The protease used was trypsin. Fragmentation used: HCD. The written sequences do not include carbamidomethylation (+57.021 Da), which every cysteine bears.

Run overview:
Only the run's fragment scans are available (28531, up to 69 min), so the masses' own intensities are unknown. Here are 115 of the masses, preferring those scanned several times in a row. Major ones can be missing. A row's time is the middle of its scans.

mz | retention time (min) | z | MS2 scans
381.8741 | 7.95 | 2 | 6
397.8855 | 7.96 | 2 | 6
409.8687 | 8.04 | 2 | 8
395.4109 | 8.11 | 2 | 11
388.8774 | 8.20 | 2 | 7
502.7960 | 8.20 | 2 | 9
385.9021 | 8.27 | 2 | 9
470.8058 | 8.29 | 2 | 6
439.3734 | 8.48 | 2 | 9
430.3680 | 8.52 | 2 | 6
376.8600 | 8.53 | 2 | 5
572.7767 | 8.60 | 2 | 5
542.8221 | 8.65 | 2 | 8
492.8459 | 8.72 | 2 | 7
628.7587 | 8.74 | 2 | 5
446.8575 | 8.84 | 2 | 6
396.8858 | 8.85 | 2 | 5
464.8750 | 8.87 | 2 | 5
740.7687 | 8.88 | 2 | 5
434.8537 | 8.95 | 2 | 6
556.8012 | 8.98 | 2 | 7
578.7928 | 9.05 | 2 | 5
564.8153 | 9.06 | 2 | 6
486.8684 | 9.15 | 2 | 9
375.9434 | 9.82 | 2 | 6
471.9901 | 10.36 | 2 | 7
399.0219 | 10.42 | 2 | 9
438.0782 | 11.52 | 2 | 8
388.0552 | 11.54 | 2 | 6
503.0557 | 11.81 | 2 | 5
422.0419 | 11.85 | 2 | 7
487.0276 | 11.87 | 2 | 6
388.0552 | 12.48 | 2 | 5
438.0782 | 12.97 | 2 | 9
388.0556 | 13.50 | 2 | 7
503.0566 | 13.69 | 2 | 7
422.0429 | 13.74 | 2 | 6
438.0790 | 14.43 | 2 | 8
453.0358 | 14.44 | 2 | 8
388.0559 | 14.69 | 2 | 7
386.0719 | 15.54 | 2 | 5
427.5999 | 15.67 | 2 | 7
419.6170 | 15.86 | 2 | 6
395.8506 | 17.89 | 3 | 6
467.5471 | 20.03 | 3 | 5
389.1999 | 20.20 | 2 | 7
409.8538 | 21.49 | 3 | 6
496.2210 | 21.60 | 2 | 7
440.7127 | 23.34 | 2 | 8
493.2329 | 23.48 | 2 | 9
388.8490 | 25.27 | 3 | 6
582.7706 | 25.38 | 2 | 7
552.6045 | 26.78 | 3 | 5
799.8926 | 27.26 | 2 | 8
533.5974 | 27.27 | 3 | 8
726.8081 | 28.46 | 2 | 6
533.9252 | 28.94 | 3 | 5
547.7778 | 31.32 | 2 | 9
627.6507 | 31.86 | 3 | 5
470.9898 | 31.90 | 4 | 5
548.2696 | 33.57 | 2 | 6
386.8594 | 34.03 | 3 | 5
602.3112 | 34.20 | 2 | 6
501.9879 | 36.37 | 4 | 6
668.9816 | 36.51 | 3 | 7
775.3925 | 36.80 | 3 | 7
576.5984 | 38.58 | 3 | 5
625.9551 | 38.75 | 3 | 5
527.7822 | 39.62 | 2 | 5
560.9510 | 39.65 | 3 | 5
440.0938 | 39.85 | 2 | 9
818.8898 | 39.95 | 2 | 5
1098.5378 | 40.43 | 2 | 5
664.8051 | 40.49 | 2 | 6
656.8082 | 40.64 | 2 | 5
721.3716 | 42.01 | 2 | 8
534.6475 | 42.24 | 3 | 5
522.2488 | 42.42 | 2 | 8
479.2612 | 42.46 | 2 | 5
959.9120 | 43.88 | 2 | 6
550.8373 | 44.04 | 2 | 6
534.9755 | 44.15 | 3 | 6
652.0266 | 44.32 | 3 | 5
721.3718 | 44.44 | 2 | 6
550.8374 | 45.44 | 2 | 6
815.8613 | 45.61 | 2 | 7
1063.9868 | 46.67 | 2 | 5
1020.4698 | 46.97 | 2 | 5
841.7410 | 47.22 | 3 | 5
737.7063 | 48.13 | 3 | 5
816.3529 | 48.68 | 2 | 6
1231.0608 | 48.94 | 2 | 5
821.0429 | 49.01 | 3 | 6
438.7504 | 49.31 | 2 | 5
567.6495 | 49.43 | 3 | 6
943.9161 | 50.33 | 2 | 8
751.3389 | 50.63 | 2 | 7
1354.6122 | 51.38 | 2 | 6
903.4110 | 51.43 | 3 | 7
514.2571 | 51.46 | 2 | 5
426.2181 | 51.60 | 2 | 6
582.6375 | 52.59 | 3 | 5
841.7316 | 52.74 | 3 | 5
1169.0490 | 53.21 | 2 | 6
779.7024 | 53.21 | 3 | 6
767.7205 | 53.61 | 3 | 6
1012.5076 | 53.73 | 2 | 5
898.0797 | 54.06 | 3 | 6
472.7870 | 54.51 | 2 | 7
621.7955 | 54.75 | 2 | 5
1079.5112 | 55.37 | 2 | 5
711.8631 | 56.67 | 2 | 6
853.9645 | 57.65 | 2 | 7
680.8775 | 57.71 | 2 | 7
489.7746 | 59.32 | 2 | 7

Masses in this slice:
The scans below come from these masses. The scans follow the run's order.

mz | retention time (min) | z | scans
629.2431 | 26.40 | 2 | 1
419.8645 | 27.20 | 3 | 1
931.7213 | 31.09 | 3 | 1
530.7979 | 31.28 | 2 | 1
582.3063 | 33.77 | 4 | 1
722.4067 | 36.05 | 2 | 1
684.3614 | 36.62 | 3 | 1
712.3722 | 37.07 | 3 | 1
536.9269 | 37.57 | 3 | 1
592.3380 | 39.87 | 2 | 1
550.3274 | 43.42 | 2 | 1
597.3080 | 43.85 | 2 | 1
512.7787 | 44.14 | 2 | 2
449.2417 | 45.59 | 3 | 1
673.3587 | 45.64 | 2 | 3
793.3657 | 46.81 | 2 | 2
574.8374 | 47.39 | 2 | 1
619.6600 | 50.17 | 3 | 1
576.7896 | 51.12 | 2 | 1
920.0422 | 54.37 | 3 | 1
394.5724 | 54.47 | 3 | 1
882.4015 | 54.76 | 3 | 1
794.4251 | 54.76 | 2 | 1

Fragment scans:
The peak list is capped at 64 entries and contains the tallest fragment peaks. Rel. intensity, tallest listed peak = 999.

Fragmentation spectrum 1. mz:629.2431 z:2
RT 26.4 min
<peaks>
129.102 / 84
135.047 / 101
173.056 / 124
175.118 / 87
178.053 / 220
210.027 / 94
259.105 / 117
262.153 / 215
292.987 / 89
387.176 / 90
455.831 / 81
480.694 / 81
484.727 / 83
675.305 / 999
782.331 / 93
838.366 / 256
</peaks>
Putative peptide: GDSCYPSNDSR (confident)
Ions assigned: y1 at 175.12 | y2 at 262.15 | y6 at 675.31 | y7 at 838.37 | b2 at 173.06

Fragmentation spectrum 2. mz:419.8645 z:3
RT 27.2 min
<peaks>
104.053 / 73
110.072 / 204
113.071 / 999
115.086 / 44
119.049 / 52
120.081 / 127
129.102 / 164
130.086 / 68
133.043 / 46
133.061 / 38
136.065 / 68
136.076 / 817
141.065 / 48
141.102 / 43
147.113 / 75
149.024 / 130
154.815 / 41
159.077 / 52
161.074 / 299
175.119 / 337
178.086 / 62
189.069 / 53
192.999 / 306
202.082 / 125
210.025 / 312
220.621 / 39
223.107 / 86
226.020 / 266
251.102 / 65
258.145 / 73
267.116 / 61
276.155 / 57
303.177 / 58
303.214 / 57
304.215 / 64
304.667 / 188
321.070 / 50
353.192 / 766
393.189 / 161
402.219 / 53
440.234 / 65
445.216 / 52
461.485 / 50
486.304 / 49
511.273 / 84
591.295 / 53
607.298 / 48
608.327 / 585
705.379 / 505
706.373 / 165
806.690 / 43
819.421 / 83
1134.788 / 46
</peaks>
Putative peptide: GMYSNPPAHGAR (confident)
Ions assigned: y1 at 175.12 | y3 at 303.18 | y4 at 440.23 | y4²⁺ at 220.62 | y5 at 511.27 | y6 at 608.33 | y6²⁺ at 304.67 | y7 at 705.38 | y7²⁺ at 353.19 | y8 at 819.42 | b2 at 189.07 | y6-NH3 at 591.30 | y9-NH3²⁺ at 445.22 | a2 at 161.07 | int. SN at 202.08 | int. YS-CO at 223.11 | int. YS at 251.10 | imm M at 104.05 | imm H at 110.07 | imm Y at 136.08

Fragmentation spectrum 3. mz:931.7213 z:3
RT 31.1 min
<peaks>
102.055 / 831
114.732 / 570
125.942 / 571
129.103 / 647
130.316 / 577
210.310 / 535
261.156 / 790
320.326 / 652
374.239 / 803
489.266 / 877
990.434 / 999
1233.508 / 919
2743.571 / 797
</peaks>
Putative peptide: KVDGRGEEEEDDEANEDQEEDLNK selected as M+1 (unlikely); KVDGRGEEEEDDEAN[Deamidated]EDQEEDLNK (unlikely)
A deamidated peptide is hard to tell from a heavier isotope of the unmodified one.
Ions assigned, taking the likeliest candidate: y2 at 261.16 | y3 at 374.24 | y4 at 489.27 | y8 at 990.43 | y1-H2O at 129.10 | imm E at 102.06

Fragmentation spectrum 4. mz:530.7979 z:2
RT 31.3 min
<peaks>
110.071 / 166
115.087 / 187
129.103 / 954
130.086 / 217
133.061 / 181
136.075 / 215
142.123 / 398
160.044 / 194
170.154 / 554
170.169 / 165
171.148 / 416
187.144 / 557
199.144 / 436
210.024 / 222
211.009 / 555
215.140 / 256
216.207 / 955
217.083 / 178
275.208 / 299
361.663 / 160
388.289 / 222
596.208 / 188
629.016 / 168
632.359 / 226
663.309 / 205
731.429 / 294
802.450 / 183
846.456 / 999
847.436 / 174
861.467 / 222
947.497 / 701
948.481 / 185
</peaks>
Putative peptide: LTDVDELKK (confident)
Ions assigned: y2 at 275.21 | y3 at 388.29 | y5 at 632.36 | y6 at 731.43 | y7 at 846.46 | y8 at 947.50 | b2 at 215.14 | y1-H2O at 129.10 | y1-NH3 at 130.09 | a2 at 187.14

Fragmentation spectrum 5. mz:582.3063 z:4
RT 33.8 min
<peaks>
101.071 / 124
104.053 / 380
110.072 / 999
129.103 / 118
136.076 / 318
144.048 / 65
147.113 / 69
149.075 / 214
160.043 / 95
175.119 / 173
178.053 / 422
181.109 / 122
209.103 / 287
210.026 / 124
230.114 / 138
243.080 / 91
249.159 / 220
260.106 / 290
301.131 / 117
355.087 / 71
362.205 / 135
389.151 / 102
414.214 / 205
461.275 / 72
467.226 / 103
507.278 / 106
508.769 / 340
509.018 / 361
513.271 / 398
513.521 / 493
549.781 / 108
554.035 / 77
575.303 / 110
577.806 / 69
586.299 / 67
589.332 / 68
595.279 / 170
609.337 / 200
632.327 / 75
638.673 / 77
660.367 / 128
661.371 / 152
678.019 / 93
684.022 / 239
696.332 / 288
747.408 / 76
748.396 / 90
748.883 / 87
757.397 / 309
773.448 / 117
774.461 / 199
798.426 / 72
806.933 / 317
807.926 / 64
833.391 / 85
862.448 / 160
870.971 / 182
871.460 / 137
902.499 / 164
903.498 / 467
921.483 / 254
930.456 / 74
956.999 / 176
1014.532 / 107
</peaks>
Putative peptide: LYHATQVSVRPLQHTQYER (confident)
Ions assigned: y1 at 175.12 | y3 at 467.23 | y4 at 595.28 | y5 at 696.33 | y6 at 833.39 | y12²⁺ at 757.40 | y13²⁺ at 806.93 | y15²⁺ at 921.48 | y16²⁺ at 957.00 | y17³⁺ at 684.02 | y17⁴⁺ at 513.27 | y18⁴⁺ at 554.04 | b3 at 414.21 | b5 at 586.30 | b13²⁺ at 747.41 | y12-H2O²⁺ at 748.40 | y12-NH3²⁺ at 748.88 | y13-NH3²⁺ at 798.43 | y14-NH3²⁺ at 862.45 | a2 at 249.16 | p-H2O⁴⁺ at 577.81 | imm Q at 101.07 | imm H at 110.07 | imm Y at 136.08 | y17⁴⁺ isotope at 513.52

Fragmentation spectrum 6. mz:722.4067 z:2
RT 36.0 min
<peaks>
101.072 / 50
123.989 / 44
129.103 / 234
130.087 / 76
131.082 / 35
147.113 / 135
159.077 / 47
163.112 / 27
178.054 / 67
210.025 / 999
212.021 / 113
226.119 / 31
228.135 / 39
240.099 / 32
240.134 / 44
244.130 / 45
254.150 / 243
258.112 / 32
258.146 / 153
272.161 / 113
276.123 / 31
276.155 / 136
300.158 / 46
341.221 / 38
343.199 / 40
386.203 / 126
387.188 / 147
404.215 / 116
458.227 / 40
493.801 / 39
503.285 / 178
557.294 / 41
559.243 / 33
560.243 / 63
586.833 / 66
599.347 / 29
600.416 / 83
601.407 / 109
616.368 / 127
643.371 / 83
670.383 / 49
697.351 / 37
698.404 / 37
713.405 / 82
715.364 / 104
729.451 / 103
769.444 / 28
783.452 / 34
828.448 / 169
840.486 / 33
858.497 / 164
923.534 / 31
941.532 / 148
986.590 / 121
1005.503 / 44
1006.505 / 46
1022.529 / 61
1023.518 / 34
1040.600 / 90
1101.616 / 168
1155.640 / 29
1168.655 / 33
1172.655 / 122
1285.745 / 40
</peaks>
Putative peptide: GTLADKEIIVQEK (confident)
Ions assigned: y1 at 147.11 | y2 at 276.16 | y3 at 404.22 | y4 at 503.29 | y5 at 616.37 | y6 at 729.45 | y7 at 858.50 | y8 at 986.59 | y8²⁺ at 493.80 | y9 at 1101.62 | y10 at 1172.66 | y10²⁺ at 586.83 | y11 at 1285.75 | y11²⁺ at 643.37 | b2 at 159.08 | b3 at 272.16 | b4 at 343.20 | b5 at 458.23 | b7 at 715.36 | b8 at 828.45 | b9 at 941.53 | b10 at 1040.60 | b11 at 1168.66 | y1-H2O at 129.10 | y1-NH3 at 130.09 | y2-H2O at 258.15 | y3-H2O at 386.20 | y3-NH3 at 387.19 | y5-NH3 at 599.35 | y7-H2O at 840.49 | y10-NH3 at 1155.64 | b3-H2O at 254.15 | b7-H2O at 697.35 | b9-H2O at 923.53 | a2 at 131.08 | p-H2O²⁺ at 713.41 | int. VQ at 228.14 | int. DK at 244.13 | int. LAD at 300.16 | int. IVQ at 341.22 | imm Q at 101.07

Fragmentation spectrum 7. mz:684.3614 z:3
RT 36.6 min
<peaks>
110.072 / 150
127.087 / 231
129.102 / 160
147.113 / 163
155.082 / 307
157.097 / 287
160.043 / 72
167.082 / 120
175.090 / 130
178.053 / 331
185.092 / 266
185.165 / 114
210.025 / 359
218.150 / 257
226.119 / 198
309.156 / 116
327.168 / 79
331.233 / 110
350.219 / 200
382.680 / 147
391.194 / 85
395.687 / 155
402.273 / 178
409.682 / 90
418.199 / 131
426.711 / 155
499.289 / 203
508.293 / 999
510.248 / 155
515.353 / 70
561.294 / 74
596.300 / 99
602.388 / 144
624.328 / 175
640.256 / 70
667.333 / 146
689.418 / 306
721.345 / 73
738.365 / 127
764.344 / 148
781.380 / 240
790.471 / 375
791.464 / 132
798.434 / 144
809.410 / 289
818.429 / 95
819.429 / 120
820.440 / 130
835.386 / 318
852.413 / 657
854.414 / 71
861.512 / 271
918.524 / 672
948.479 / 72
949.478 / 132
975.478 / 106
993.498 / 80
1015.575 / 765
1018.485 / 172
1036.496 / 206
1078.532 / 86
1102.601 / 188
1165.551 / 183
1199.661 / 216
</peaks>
Putative peptide: VLHCR[Deamidated]NAPSPGATSSLAIAK (probable)
Ions assigned: y1 at 147.11 | y2 at 218.15 | y3 at 331.23 | y4 at 402.27 | y5 at 515.35 | y6 at 602.39 | y7 at 689.42 | y8 at 790.47 | y9 at 861.51 | y10 at 918.52 | y11 at 1015.58 | y11²⁺ at 508.29 | y12 at 1102.60 | y13 at 1199.66 | b3 at 350.22 | b4 at 510.25 | b5 at 667.33 | b6 at 781.38 | b6²⁺ at 391.19 | b7 at 852.41 | b7²⁺ at 426.71 | b8 at 949.48 | b9 at 1036.50 | y1-H2O at 129.10 | y11-H2O²⁺ at 499.29 | b6-NH3 at 764.34 | b6-NH3²⁺ at 382.68 | b7-NH3 at 835.39 | b7-NH3²⁺ at 418.20 | b9-H2O at 1018.49 | a2 at 185.17 | int. PG-CO at 127.09 | int. PG at 155.08 | int. PS-CO at 157.10 | int. PS-H2O at 167.08 | int. PS at 185.09 | int. PGA at 226.12 | int. PGAT at 327.17 | imm H at 110.07

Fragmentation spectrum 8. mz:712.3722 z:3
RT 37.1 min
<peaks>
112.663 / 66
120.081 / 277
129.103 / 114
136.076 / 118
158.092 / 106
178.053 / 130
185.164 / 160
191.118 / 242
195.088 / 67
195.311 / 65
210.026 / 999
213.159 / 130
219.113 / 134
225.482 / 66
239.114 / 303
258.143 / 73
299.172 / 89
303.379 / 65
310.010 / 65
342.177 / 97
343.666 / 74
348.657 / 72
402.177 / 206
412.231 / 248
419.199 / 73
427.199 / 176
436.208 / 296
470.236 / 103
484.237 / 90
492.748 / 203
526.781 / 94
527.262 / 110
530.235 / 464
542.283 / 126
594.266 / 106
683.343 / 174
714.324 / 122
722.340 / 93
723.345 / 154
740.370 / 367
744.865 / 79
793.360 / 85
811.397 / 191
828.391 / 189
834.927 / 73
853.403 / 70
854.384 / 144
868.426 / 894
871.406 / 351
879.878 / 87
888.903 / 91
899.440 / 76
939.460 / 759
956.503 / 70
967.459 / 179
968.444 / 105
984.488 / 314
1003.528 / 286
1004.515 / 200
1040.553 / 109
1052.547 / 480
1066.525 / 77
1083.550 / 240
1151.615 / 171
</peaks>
Putative peptide: THYQPSR[Deamidated]IVLAGAGGVDHQK (probable)
Ions assigned: y3 at 412.23 | y4 at 527.26 | y6 at 683.34 | y6²⁺ at 342.18 | y7 at 740.37 | y9 at 868.43 | y10 at 939.46 | y10²⁺ at 470.24 | y11 at 1052.55 | y11²⁺ at 526.78 | y12 at 1151.62 | b2 at 239.11 | b3 at 402.18 | b4 at 530.24 | b6 at 714.32 | b7 at 871.41 | b7²⁺ at 436.21 | b8 at 984.49 | b8²⁺ at 492.75 | b9 at 1083.55 | b9²⁺ at 542.28 | y1-H2O at 129.10 | y2-NH3 at 258.14 | y7-NH3 at 723.35 | b6-H2O²⁺ at 348.66 | b7-H2O at 853.40 | b7-NH3 at 854.38 | b7-H2O²⁺ at 427.20 | b8-NH3 at 967.46 | b8-NH3²⁺ at 484.24 | b9-NH3 at 1066.53 | int. IV-CO at 185.16 | int. IV at 213.16 | imm Y at 136.08

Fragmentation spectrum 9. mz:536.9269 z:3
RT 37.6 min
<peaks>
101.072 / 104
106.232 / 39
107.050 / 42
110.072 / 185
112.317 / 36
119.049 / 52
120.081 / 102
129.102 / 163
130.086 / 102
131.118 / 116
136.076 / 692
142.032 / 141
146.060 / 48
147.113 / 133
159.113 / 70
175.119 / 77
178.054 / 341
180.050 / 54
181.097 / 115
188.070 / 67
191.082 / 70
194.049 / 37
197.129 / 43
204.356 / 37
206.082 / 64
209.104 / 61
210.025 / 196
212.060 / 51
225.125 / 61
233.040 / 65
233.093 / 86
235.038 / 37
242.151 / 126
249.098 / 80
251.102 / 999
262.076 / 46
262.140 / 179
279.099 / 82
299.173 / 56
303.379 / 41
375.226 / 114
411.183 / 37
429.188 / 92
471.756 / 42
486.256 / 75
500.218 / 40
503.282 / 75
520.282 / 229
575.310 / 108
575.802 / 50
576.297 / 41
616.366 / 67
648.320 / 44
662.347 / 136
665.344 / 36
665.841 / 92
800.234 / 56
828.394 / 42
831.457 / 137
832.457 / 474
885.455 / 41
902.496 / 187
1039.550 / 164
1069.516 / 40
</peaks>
Putative peptide: DYYQHASQLQIDK (confident)
Ions assigned: y1 at 147.11 | y2 at 262.14 | y3 at 375.23 | y4 at 503.28 | y5 at 616.37 | y7 at 831.46 | y8 at 902.50 | y9 at 1039.55 | y9²⁺ at 520.28 | y11²⁺ at 665.84 | b2 at 279.10 | y1-H2O at 129.10 | y1-NH3 at 130.09 | y4-NH3 at 486.26 | y10-H2O²⁺ at 575.31 | y10-NH3²⁺ at 575.80 | a2 at 251.10 | int. HA at 209.10 | int. QL at 242.15 | int. YQH at 429.19 | imm Q at 101.07 | imm H at 110.07 | imm Y at 136.08

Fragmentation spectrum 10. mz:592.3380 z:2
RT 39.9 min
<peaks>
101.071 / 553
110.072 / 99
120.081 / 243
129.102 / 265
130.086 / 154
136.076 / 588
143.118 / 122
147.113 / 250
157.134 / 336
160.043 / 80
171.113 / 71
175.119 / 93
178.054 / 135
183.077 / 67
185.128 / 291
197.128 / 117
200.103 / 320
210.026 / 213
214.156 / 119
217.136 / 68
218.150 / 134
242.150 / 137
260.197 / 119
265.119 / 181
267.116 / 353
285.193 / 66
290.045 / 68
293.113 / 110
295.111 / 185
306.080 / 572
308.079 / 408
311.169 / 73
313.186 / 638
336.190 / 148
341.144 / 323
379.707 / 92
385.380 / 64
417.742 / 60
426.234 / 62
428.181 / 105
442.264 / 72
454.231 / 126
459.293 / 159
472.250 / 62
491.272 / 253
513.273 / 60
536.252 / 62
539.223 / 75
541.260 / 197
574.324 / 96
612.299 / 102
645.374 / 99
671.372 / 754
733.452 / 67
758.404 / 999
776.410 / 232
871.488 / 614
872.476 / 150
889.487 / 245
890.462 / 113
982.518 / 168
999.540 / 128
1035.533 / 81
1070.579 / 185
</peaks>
Putative peptide: IAQLSPDQIAK (confident)
Ions assigned: y1 at 147.11 | y2 at 218.15 | y4 at 459.29 | y5 at 574.32 | y6 at 671.37 | y6²⁺ at 336.19 | y7 at 758.40 | y7²⁺ at 379.71 | y8 at 871.49 | y9 at 999.54 | y10 at 1070.58 | b2 at 185.13 | b3 at 313.19 | y1-H2O at 129.10 | y1-NH3 at 130.09 | y4-NH3 at 442.26 | y9-NH3 at 982.52 | y9-H2O²⁺ at 491.27 | a2 at 157.13 | a3 at 285.19 | int. AQ at 200.10 | int. QL-CO at 214.16 | int. QL at 242.15 | int. PDQ at 341.14 | int. QLSP at 426.23 | int. SPDQ at 428.18 | int. PDQI at 454.23 | imm Q at 101.07

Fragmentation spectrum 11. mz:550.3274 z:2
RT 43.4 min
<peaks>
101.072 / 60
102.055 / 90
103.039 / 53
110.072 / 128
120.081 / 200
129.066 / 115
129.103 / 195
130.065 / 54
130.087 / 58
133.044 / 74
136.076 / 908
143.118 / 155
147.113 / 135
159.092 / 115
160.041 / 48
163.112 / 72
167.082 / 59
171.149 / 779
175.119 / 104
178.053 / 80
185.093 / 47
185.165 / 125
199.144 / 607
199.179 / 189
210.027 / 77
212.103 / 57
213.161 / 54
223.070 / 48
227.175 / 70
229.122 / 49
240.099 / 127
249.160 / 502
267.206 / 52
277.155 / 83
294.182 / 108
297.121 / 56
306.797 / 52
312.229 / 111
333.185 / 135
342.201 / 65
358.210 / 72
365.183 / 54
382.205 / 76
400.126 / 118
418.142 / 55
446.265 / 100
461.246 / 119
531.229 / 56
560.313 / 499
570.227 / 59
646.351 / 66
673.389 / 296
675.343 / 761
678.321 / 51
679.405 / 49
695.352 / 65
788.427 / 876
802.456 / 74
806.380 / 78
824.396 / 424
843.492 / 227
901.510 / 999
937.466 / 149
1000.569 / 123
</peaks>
Putative peptide: VVILDVQGTR (confident)
Ions assigned: y1 at 175.12 | y3 at 333.19 | y4 at 461.25 | y5 at 560.31 | y6 at 675.34 | y7 at 788.43 | y8 at 901.51 | y9 at 1000.57 | b2 at 199.14 | b3 at 312.23 | a2 at 171.15 | int. VI-CO at 185.17 | int. IL-CO at 199.18 | int. VI at 213.16 | int. IL at 227.18 | int. ILD at 342.20 | imm Q at 101.07

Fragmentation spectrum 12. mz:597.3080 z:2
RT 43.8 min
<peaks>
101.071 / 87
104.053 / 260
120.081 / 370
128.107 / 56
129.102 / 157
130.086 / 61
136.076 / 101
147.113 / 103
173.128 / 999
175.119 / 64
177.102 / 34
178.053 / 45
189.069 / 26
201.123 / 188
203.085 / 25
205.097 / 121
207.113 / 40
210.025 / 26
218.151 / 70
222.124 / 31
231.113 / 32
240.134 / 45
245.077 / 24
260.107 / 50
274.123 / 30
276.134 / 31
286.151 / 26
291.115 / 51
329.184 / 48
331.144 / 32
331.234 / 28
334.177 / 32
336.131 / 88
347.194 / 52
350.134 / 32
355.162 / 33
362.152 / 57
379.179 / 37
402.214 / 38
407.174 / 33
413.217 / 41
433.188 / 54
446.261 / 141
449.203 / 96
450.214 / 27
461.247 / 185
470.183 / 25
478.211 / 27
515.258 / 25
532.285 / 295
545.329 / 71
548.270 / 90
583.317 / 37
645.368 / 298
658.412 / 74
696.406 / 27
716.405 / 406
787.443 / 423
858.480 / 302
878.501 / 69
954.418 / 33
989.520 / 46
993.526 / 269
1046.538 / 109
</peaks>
Putative peptide: FGMAAALAGTQR (confident)
Ions assigned: y1 at 175.12 | y4 at 461.25 | y5 at 532.29 | y6 at 645.37 | y7 at 716.41 | y8 at 787.44 | y9 at 858.48 | y10 at 989.52 | y11 at 1046.54 | b2 at 205.10 | b4 at 407.17 | b5 at 478.21 | y2-NH3 at 286.15 | y5-NH3 at 515.26 | a2 at 177.10 | a4 at 379.18 | a5 at 450.21 | int. GM at 189.07 | int. MA at 203.09 | int. GMA at 260.11 | int. MAA at 274.12 | int. GMAA at 331.14 | imm Q at 101.07 | imm M at 104.05 | imm F at 120.08
Looks chimeric with: TVDGYLVVEAK [z=2] - y1 at 147.11 | b2 at 201.12 | y2 at 218.15 | y3 at 347.19 | y4 at 446.26 | y5 at 545.33 | y6 at 658.41 | y8 at 878.50 | y9 at 993.53

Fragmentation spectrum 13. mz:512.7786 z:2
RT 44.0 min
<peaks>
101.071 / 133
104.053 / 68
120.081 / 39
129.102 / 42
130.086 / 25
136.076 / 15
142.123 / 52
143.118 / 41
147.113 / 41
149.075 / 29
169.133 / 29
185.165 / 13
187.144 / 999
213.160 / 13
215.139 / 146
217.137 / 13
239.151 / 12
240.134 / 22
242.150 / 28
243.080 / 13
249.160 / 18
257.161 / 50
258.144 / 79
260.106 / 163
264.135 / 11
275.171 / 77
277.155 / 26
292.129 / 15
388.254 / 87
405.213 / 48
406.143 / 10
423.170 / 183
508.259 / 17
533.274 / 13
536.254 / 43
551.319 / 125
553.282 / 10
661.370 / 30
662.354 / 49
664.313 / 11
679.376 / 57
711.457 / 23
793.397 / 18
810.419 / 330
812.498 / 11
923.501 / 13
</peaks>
Putative peptide: TIMQYLQK (confident)
Ions assigned: y1 at 147.11 | y2 at 275.17 | y3 at 388.25 | y4 at 551.32 | y5 at 679.38 | y6 at 810.42 | y7 at 923.50 | b2 at 215.14 | y1-H2O at 129.10 | y1-NH3 at 130.09 | y2-H2O at 257.16 | y2-NH3 at 258.14 | y5-NH3 at 662.35 | y6-NH3 at 793.40 | a2 at 187.14 | int. LQ at 242.15 | int. YL-CO at 249.16 | int. MQ at 260.11 | int. QY-CO at 264.14 | int. YL at 277.16 | int. QY at 292.13 | int. QYL at 405.21 | int. MQY at 423.17 | int. QYLQ at 533.27 | int. IMQY at 536.25 | imm Q at 101.07 | imm M at 104.05 | imm Y at 136.08

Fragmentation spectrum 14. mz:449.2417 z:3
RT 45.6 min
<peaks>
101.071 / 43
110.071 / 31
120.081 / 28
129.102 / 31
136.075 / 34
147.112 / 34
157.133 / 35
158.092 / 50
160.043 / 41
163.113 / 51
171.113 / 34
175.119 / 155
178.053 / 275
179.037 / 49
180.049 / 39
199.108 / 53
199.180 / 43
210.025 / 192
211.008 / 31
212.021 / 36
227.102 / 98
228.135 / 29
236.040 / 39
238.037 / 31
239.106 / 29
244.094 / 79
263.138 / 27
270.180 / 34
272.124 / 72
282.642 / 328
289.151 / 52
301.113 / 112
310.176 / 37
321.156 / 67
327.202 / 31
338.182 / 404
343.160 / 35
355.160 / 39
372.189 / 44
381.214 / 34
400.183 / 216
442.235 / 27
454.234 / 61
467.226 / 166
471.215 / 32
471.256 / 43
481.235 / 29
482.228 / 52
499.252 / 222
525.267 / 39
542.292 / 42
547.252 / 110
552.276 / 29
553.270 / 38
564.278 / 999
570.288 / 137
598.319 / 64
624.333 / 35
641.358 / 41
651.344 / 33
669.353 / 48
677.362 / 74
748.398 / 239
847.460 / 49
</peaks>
Putative peptide: VGDQVVALPEYR (confident)
Ions assigned: y1 at 175.12 | y2 at 338.18 | y3 at 467.23 | y4 at 564.28 | y4²⁺ at 282.64 | y5 at 677.36 | y6 at 748.40 | y7 at 847.46 | b3 at 272.12 | b4 at 400.18 | b5 at 499.25 | b6 at 598.32 | b7 at 669.35 | y1-NH3 at 158.09 | y2-NH3 at 321.16 | y4-NH3 at 547.25 | b5-NH3 at 482.23 | b7-H2O at 651.34 | a2 at 129.10 | a4 at 372.19 | a5 at 471.26 | a7 at 641.36 | int. VA at 171.11 | int. PE-CO at 199.11 | int. PE at 227.10 | int. QV at 228.14 | int. DQ at 244.09 | int. VVA at 270.18 | int. GDQ at 301.11 | int. QVV at 327.20 | int. DQV at 343.16 | imm Q at 101.07 | imm Y at 136.08

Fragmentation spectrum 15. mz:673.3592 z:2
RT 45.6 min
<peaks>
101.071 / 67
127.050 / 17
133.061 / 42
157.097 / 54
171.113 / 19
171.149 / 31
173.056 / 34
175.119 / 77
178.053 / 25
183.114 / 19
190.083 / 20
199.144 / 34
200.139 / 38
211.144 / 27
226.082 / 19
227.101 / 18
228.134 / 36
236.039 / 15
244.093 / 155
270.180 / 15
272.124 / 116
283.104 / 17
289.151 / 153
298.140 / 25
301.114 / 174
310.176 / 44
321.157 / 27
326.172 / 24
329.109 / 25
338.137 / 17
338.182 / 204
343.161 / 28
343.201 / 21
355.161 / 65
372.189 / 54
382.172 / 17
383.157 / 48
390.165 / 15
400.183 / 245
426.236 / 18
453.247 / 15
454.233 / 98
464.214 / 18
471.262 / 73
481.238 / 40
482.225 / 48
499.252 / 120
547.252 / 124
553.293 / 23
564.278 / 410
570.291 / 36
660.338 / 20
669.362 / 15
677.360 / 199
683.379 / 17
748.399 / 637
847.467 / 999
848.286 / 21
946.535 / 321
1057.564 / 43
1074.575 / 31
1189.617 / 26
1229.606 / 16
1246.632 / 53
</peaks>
Same neutral mass as scan 14, in a different charge state and at about the same time. Shared peaks include scan 14's b5, b7, y1, y2, y4, y5, y6 and y7.
Putative peptide: VGDQVVALPEYR (confident)
Ions assigned: y1 at 175.12 | y2 at 338.18 | y4 at 564.28 | y5 at 677.36 | y6 at 748.40 | y7 at 847.47 | y8 at 946.54 | y10 at 1189.62 | y11 at 1246.63 | b2 at 157.10 | b3 at 272.12 | b4 at 400.18 | b5 at 499.25 | b7 at 669.36 | y2-NH3 at 321.16 | y4-NH3 at 547.25 | y5-NH3 at 660.34 | y9-NH3 at 1057.56 | y11-NH3 at 1229.61 | b4-H2O at 382.17 | b4-NH3 at 383.16 | b5-H2O at 481.24 | b5-NH3 at 482.23 | a4 at 372.19 | int. VA at 171.11 | int. VV-CO at 171.15 | int. GD at 173.06 | int. VV at 199.14 | int. QV-CO at 200.14 | int. LP at 211.14 | int. PE at 227.10 | int. QV at 228.13 | int. DQ at 244.09 | int. VVA at 270.18 | int. GDQ at 301.11 | int. DQV at 343.16 | int. PEY at 390.17 | imm Q at 101.07

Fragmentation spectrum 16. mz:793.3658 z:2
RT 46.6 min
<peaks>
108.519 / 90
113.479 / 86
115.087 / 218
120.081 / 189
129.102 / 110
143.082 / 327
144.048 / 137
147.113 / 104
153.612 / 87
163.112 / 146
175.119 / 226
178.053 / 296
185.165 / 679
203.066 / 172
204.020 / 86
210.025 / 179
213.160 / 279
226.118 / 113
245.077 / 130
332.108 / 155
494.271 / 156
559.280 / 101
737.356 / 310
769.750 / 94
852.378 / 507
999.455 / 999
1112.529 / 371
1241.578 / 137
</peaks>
Putative peptide: not identified

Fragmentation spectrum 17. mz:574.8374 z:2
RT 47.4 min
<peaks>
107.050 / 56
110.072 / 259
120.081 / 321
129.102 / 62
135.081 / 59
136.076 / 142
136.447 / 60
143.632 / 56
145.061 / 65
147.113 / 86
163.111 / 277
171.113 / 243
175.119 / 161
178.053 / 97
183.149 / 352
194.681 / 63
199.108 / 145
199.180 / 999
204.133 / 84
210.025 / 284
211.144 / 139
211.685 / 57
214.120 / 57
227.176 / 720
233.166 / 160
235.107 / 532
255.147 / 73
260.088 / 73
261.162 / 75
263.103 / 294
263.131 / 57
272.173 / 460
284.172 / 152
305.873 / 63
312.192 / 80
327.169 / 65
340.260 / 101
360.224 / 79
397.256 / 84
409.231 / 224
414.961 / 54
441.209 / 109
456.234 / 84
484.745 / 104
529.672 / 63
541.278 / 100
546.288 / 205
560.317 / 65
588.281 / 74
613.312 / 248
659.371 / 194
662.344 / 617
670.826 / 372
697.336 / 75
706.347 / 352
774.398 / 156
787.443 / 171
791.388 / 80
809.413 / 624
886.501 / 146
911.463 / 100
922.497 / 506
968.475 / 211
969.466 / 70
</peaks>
Putative peptide: LIIFSGGTGVGK (confident)
Ions assigned: y1 at 147.11 | y2 at 204.13 | y4 at 360.22 | y8 at 662.34 | y9 at 809.41 | y10 at 922.50 | b2 at 227.18 | b3 at 340.26 | y1-H2O at 129.10 | a2 at 199.18 | int. GVG at 214.12 | imm F at 120.08

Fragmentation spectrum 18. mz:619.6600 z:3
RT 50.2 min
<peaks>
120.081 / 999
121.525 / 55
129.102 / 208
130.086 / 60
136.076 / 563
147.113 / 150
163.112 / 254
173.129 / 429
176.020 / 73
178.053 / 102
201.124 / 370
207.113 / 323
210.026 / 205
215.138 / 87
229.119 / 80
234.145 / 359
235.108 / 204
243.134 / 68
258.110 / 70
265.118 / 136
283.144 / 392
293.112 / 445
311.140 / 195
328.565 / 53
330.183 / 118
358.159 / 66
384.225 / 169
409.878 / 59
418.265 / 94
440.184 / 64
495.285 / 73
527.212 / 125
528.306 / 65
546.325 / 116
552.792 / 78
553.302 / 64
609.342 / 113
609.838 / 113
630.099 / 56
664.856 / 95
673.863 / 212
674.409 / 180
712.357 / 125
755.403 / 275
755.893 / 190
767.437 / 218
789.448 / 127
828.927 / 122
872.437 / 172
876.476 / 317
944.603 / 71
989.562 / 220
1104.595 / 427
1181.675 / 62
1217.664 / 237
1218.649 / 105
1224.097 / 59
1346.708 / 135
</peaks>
Putative peptide: ISFYELDLSDKQALSK (confident)
Ions assigned: y1 at 147.11 | y2 at 234.15 | y4 at 418.27 | y5 at 546.33 | y6 at 674.41 | y7 at 789.45 | y8 at 876.48 | y9 at 989.56 | y9²⁺ at 495.29 | y10 at 1104.60 | y10²⁺ at 552.79 | y11 at 1217.66 | y11²⁺ at 609.34 | y12 at 1346.71 | y12²⁺ at 673.86 | y13²⁺ at 755.40 | y14²⁺ at 828.93 | y15²⁺ at 872.44 | b2 at 201.12 | y1-H2O at 129.10 | y1-NH3 at 130.09 | y5-H2O at 528.31 | y12-H2O²⁺ at 664.86 | b3-H2O at 330.18 | a2 at 173.13 | int. SF-CO at 207.11 | int. EL-CO at 215.14 | int. LD at 229.12 | int. SF at 235.11 | int. EL at 243.13 | int. YE-CO at 265.12 | int. FY-CO at 283.14 | int. YE at 293.11 | int. FY at 311.14 | int. ELD at 358.16 | int. FYE at 440.18 | int. SFYE at 527.21 | imm F at 120.08 | imm Y at 136.08 | y11²⁺ isotope at 609.84

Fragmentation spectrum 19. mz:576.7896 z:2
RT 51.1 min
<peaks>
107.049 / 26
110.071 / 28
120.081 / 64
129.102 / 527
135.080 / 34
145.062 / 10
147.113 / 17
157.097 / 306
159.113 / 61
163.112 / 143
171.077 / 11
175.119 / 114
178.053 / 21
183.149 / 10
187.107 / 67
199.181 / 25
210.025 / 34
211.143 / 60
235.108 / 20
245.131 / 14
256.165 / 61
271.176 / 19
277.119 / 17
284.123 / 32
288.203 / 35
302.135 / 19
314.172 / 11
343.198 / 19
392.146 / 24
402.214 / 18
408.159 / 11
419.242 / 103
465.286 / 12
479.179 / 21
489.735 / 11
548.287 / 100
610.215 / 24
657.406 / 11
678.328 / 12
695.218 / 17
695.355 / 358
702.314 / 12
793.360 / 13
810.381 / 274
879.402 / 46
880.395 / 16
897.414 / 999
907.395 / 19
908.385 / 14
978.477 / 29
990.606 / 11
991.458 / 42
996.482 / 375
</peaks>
Putative peptide: GVVSDFEMLR (confident)
Ions assigned: y1 at 175.12 | y2 at 288.20 | y3 at 419.24 | y4 at 548.29 | y5 at 695.36 | y6 at 810.38 | y7 at 897.41 | y8 at 996.48 | b2 at 157.10 | b3 at 256.17 | b4 at 343.20 | y2-NH3 at 271.18 | y3-NH3 at 402.21 | y5-NH3 at 678.33 | y6-NH3 at 793.36 | y7-H2O at 879.40 | y7-NH3 at 880.40 | y8-H2O²⁺ at 489.74 | a2 at 129.10 | int. VS-CO at 159.11 | int. VS at 187.11 | int. ML at 245.13 | int. FE at 277.12 | int. VSD-H2O at 284.12 | int. VSD at 302.14 | int. DFE at 392.15 | int. FEM at 408.16 | int. SDFE at 479.18 | imm F at 120.08

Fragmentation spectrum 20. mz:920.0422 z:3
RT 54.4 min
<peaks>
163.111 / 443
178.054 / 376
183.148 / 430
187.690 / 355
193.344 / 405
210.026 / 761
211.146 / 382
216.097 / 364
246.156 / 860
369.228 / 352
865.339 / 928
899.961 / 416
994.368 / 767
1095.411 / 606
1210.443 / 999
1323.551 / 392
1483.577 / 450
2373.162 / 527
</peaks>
Putative peptide: NQETTSSDMPLACLDTEMEDDEAR (probable)
Ions assigned: y2 at 246.16 | y7 at 865.34 | y9 at 1095.41 | y10 at 1210.44 | y11 at 1323.55 | y12 at 1483.58 | b9 at 994.37 | int. PL-CO at 183.15 | int. PL at 211.15

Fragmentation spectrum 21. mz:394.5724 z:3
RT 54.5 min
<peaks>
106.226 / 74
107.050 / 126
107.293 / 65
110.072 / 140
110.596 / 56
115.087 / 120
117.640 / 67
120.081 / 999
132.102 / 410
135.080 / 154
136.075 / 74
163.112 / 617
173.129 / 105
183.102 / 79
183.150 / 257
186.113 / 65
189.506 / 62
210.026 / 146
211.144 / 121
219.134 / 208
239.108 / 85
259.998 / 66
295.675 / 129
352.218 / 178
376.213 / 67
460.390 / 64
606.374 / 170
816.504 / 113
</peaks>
Putative peptide: KNHLLPLFSL (confident)
Ions assigned: y1 at 132.10 | y2 at 219.13 | b5 at 606.37 | b6²⁺ at 352.22 | b7 at 816.50 | int. LP-CO at 183.15 | int. LP at 211.14 | imm H at 110.07 | imm F at 120.08

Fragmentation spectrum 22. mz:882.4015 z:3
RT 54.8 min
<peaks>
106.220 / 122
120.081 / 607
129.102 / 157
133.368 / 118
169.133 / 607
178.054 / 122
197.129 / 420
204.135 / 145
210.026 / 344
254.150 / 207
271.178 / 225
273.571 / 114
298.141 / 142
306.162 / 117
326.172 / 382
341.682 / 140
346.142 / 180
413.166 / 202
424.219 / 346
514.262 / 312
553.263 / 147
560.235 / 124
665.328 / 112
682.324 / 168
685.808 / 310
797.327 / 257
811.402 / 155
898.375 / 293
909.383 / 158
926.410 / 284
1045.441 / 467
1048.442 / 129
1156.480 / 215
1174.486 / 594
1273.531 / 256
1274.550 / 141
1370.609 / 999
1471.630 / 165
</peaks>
Putative peptide: LR[Deamidated]ENPAEDFTTPVEFTDEEGYGK (probable)
Ions assigned: y2 at 204.14 | y4 at 424.22 | y5 at 553.26 | y7 at 797.33 | y8 at 898.38 | y9 at 1045.44 | y10 at 1174.49 | y12 at 1370.61 | y12²⁺ at 685.81 | y13 at 1471.63 | b2 at 271.18 | b4 at 514.26 | b5²⁺ at 306.16 | b6²⁺ at 341.68 | b7 at 811.40 | b8 at 926.41 | y1-H2O at 129.10 | y10-H2O at 1156.48 | b2-NH3 at 254.15 | b6-NH3 at 665.33 | b8-NH3 at 909.38 | int. PV-CO at 169.13 | int. PV at 197.13 | int. PAE at 298.14 | int. PVE at 326.17 | int. PAED at 413.17 | int. PAEDF at 560.24 | imm F at 120.08

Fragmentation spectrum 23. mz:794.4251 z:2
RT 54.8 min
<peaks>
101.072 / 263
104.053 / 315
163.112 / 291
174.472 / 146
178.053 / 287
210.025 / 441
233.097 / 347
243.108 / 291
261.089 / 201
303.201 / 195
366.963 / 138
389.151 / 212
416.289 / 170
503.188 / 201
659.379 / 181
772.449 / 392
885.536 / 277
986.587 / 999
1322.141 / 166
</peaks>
Putative peptide: MEQNVTILNELGVK (confident)
Ions assigned: y3 at 303.20 | y4 at 416.29 | y6 at 659.38 | y7 at 772.45 | y8 at 885.54 | y9 at 986.59 | b2 at 261.09 | b3 at 389.15 | b4 at 503.19 | a2 at 233.10 | int. QN at 243.11 | imm Q at 101.07 | imm M at 104.05

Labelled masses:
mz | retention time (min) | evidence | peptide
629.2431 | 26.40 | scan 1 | GDSCYPSNDSR
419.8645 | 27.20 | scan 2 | GMYSNPPAHGAR
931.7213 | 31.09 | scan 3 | KVDGRGEEEEDDEANEDQEEDLNK selected as M+1 (only a guess)
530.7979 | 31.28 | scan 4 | LTDVDELKK
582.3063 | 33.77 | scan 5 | LYHATQVSVRPLQHTQYER
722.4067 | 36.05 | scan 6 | GTLADKEIIVQEK
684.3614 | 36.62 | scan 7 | VLHCR[Deamidated]NAPSPGATSSLAIAK
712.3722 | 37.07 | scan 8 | THYQPSR[Deamidated]IVLAGAGGVDHQK
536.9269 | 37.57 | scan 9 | DYYQHASQLQIDK
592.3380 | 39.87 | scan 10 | IAQLSPDQIAK
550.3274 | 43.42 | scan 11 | VVILDVQGTR
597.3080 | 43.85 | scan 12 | FGMAAALAGTQR
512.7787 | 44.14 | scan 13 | TIMQYLQK
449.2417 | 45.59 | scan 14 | VGDQVVALPEYR
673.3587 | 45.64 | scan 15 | VGDQVVALPEYR
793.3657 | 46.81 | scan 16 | unassigned
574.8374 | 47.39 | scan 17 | LIIFSGGTGVGK
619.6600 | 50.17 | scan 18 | ISFYELDLSDKQALSK
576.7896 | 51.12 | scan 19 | GVVSDFEMLR
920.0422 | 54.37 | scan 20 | NQETTSSDMPLACLDTEMEDDEAR
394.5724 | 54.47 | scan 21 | KNHLLPLFSL
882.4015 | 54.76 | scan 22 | LR[Deamidated]ENPAEDFTTPVEFTDEEGYGK
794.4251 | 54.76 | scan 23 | MEQNVTILNELGVK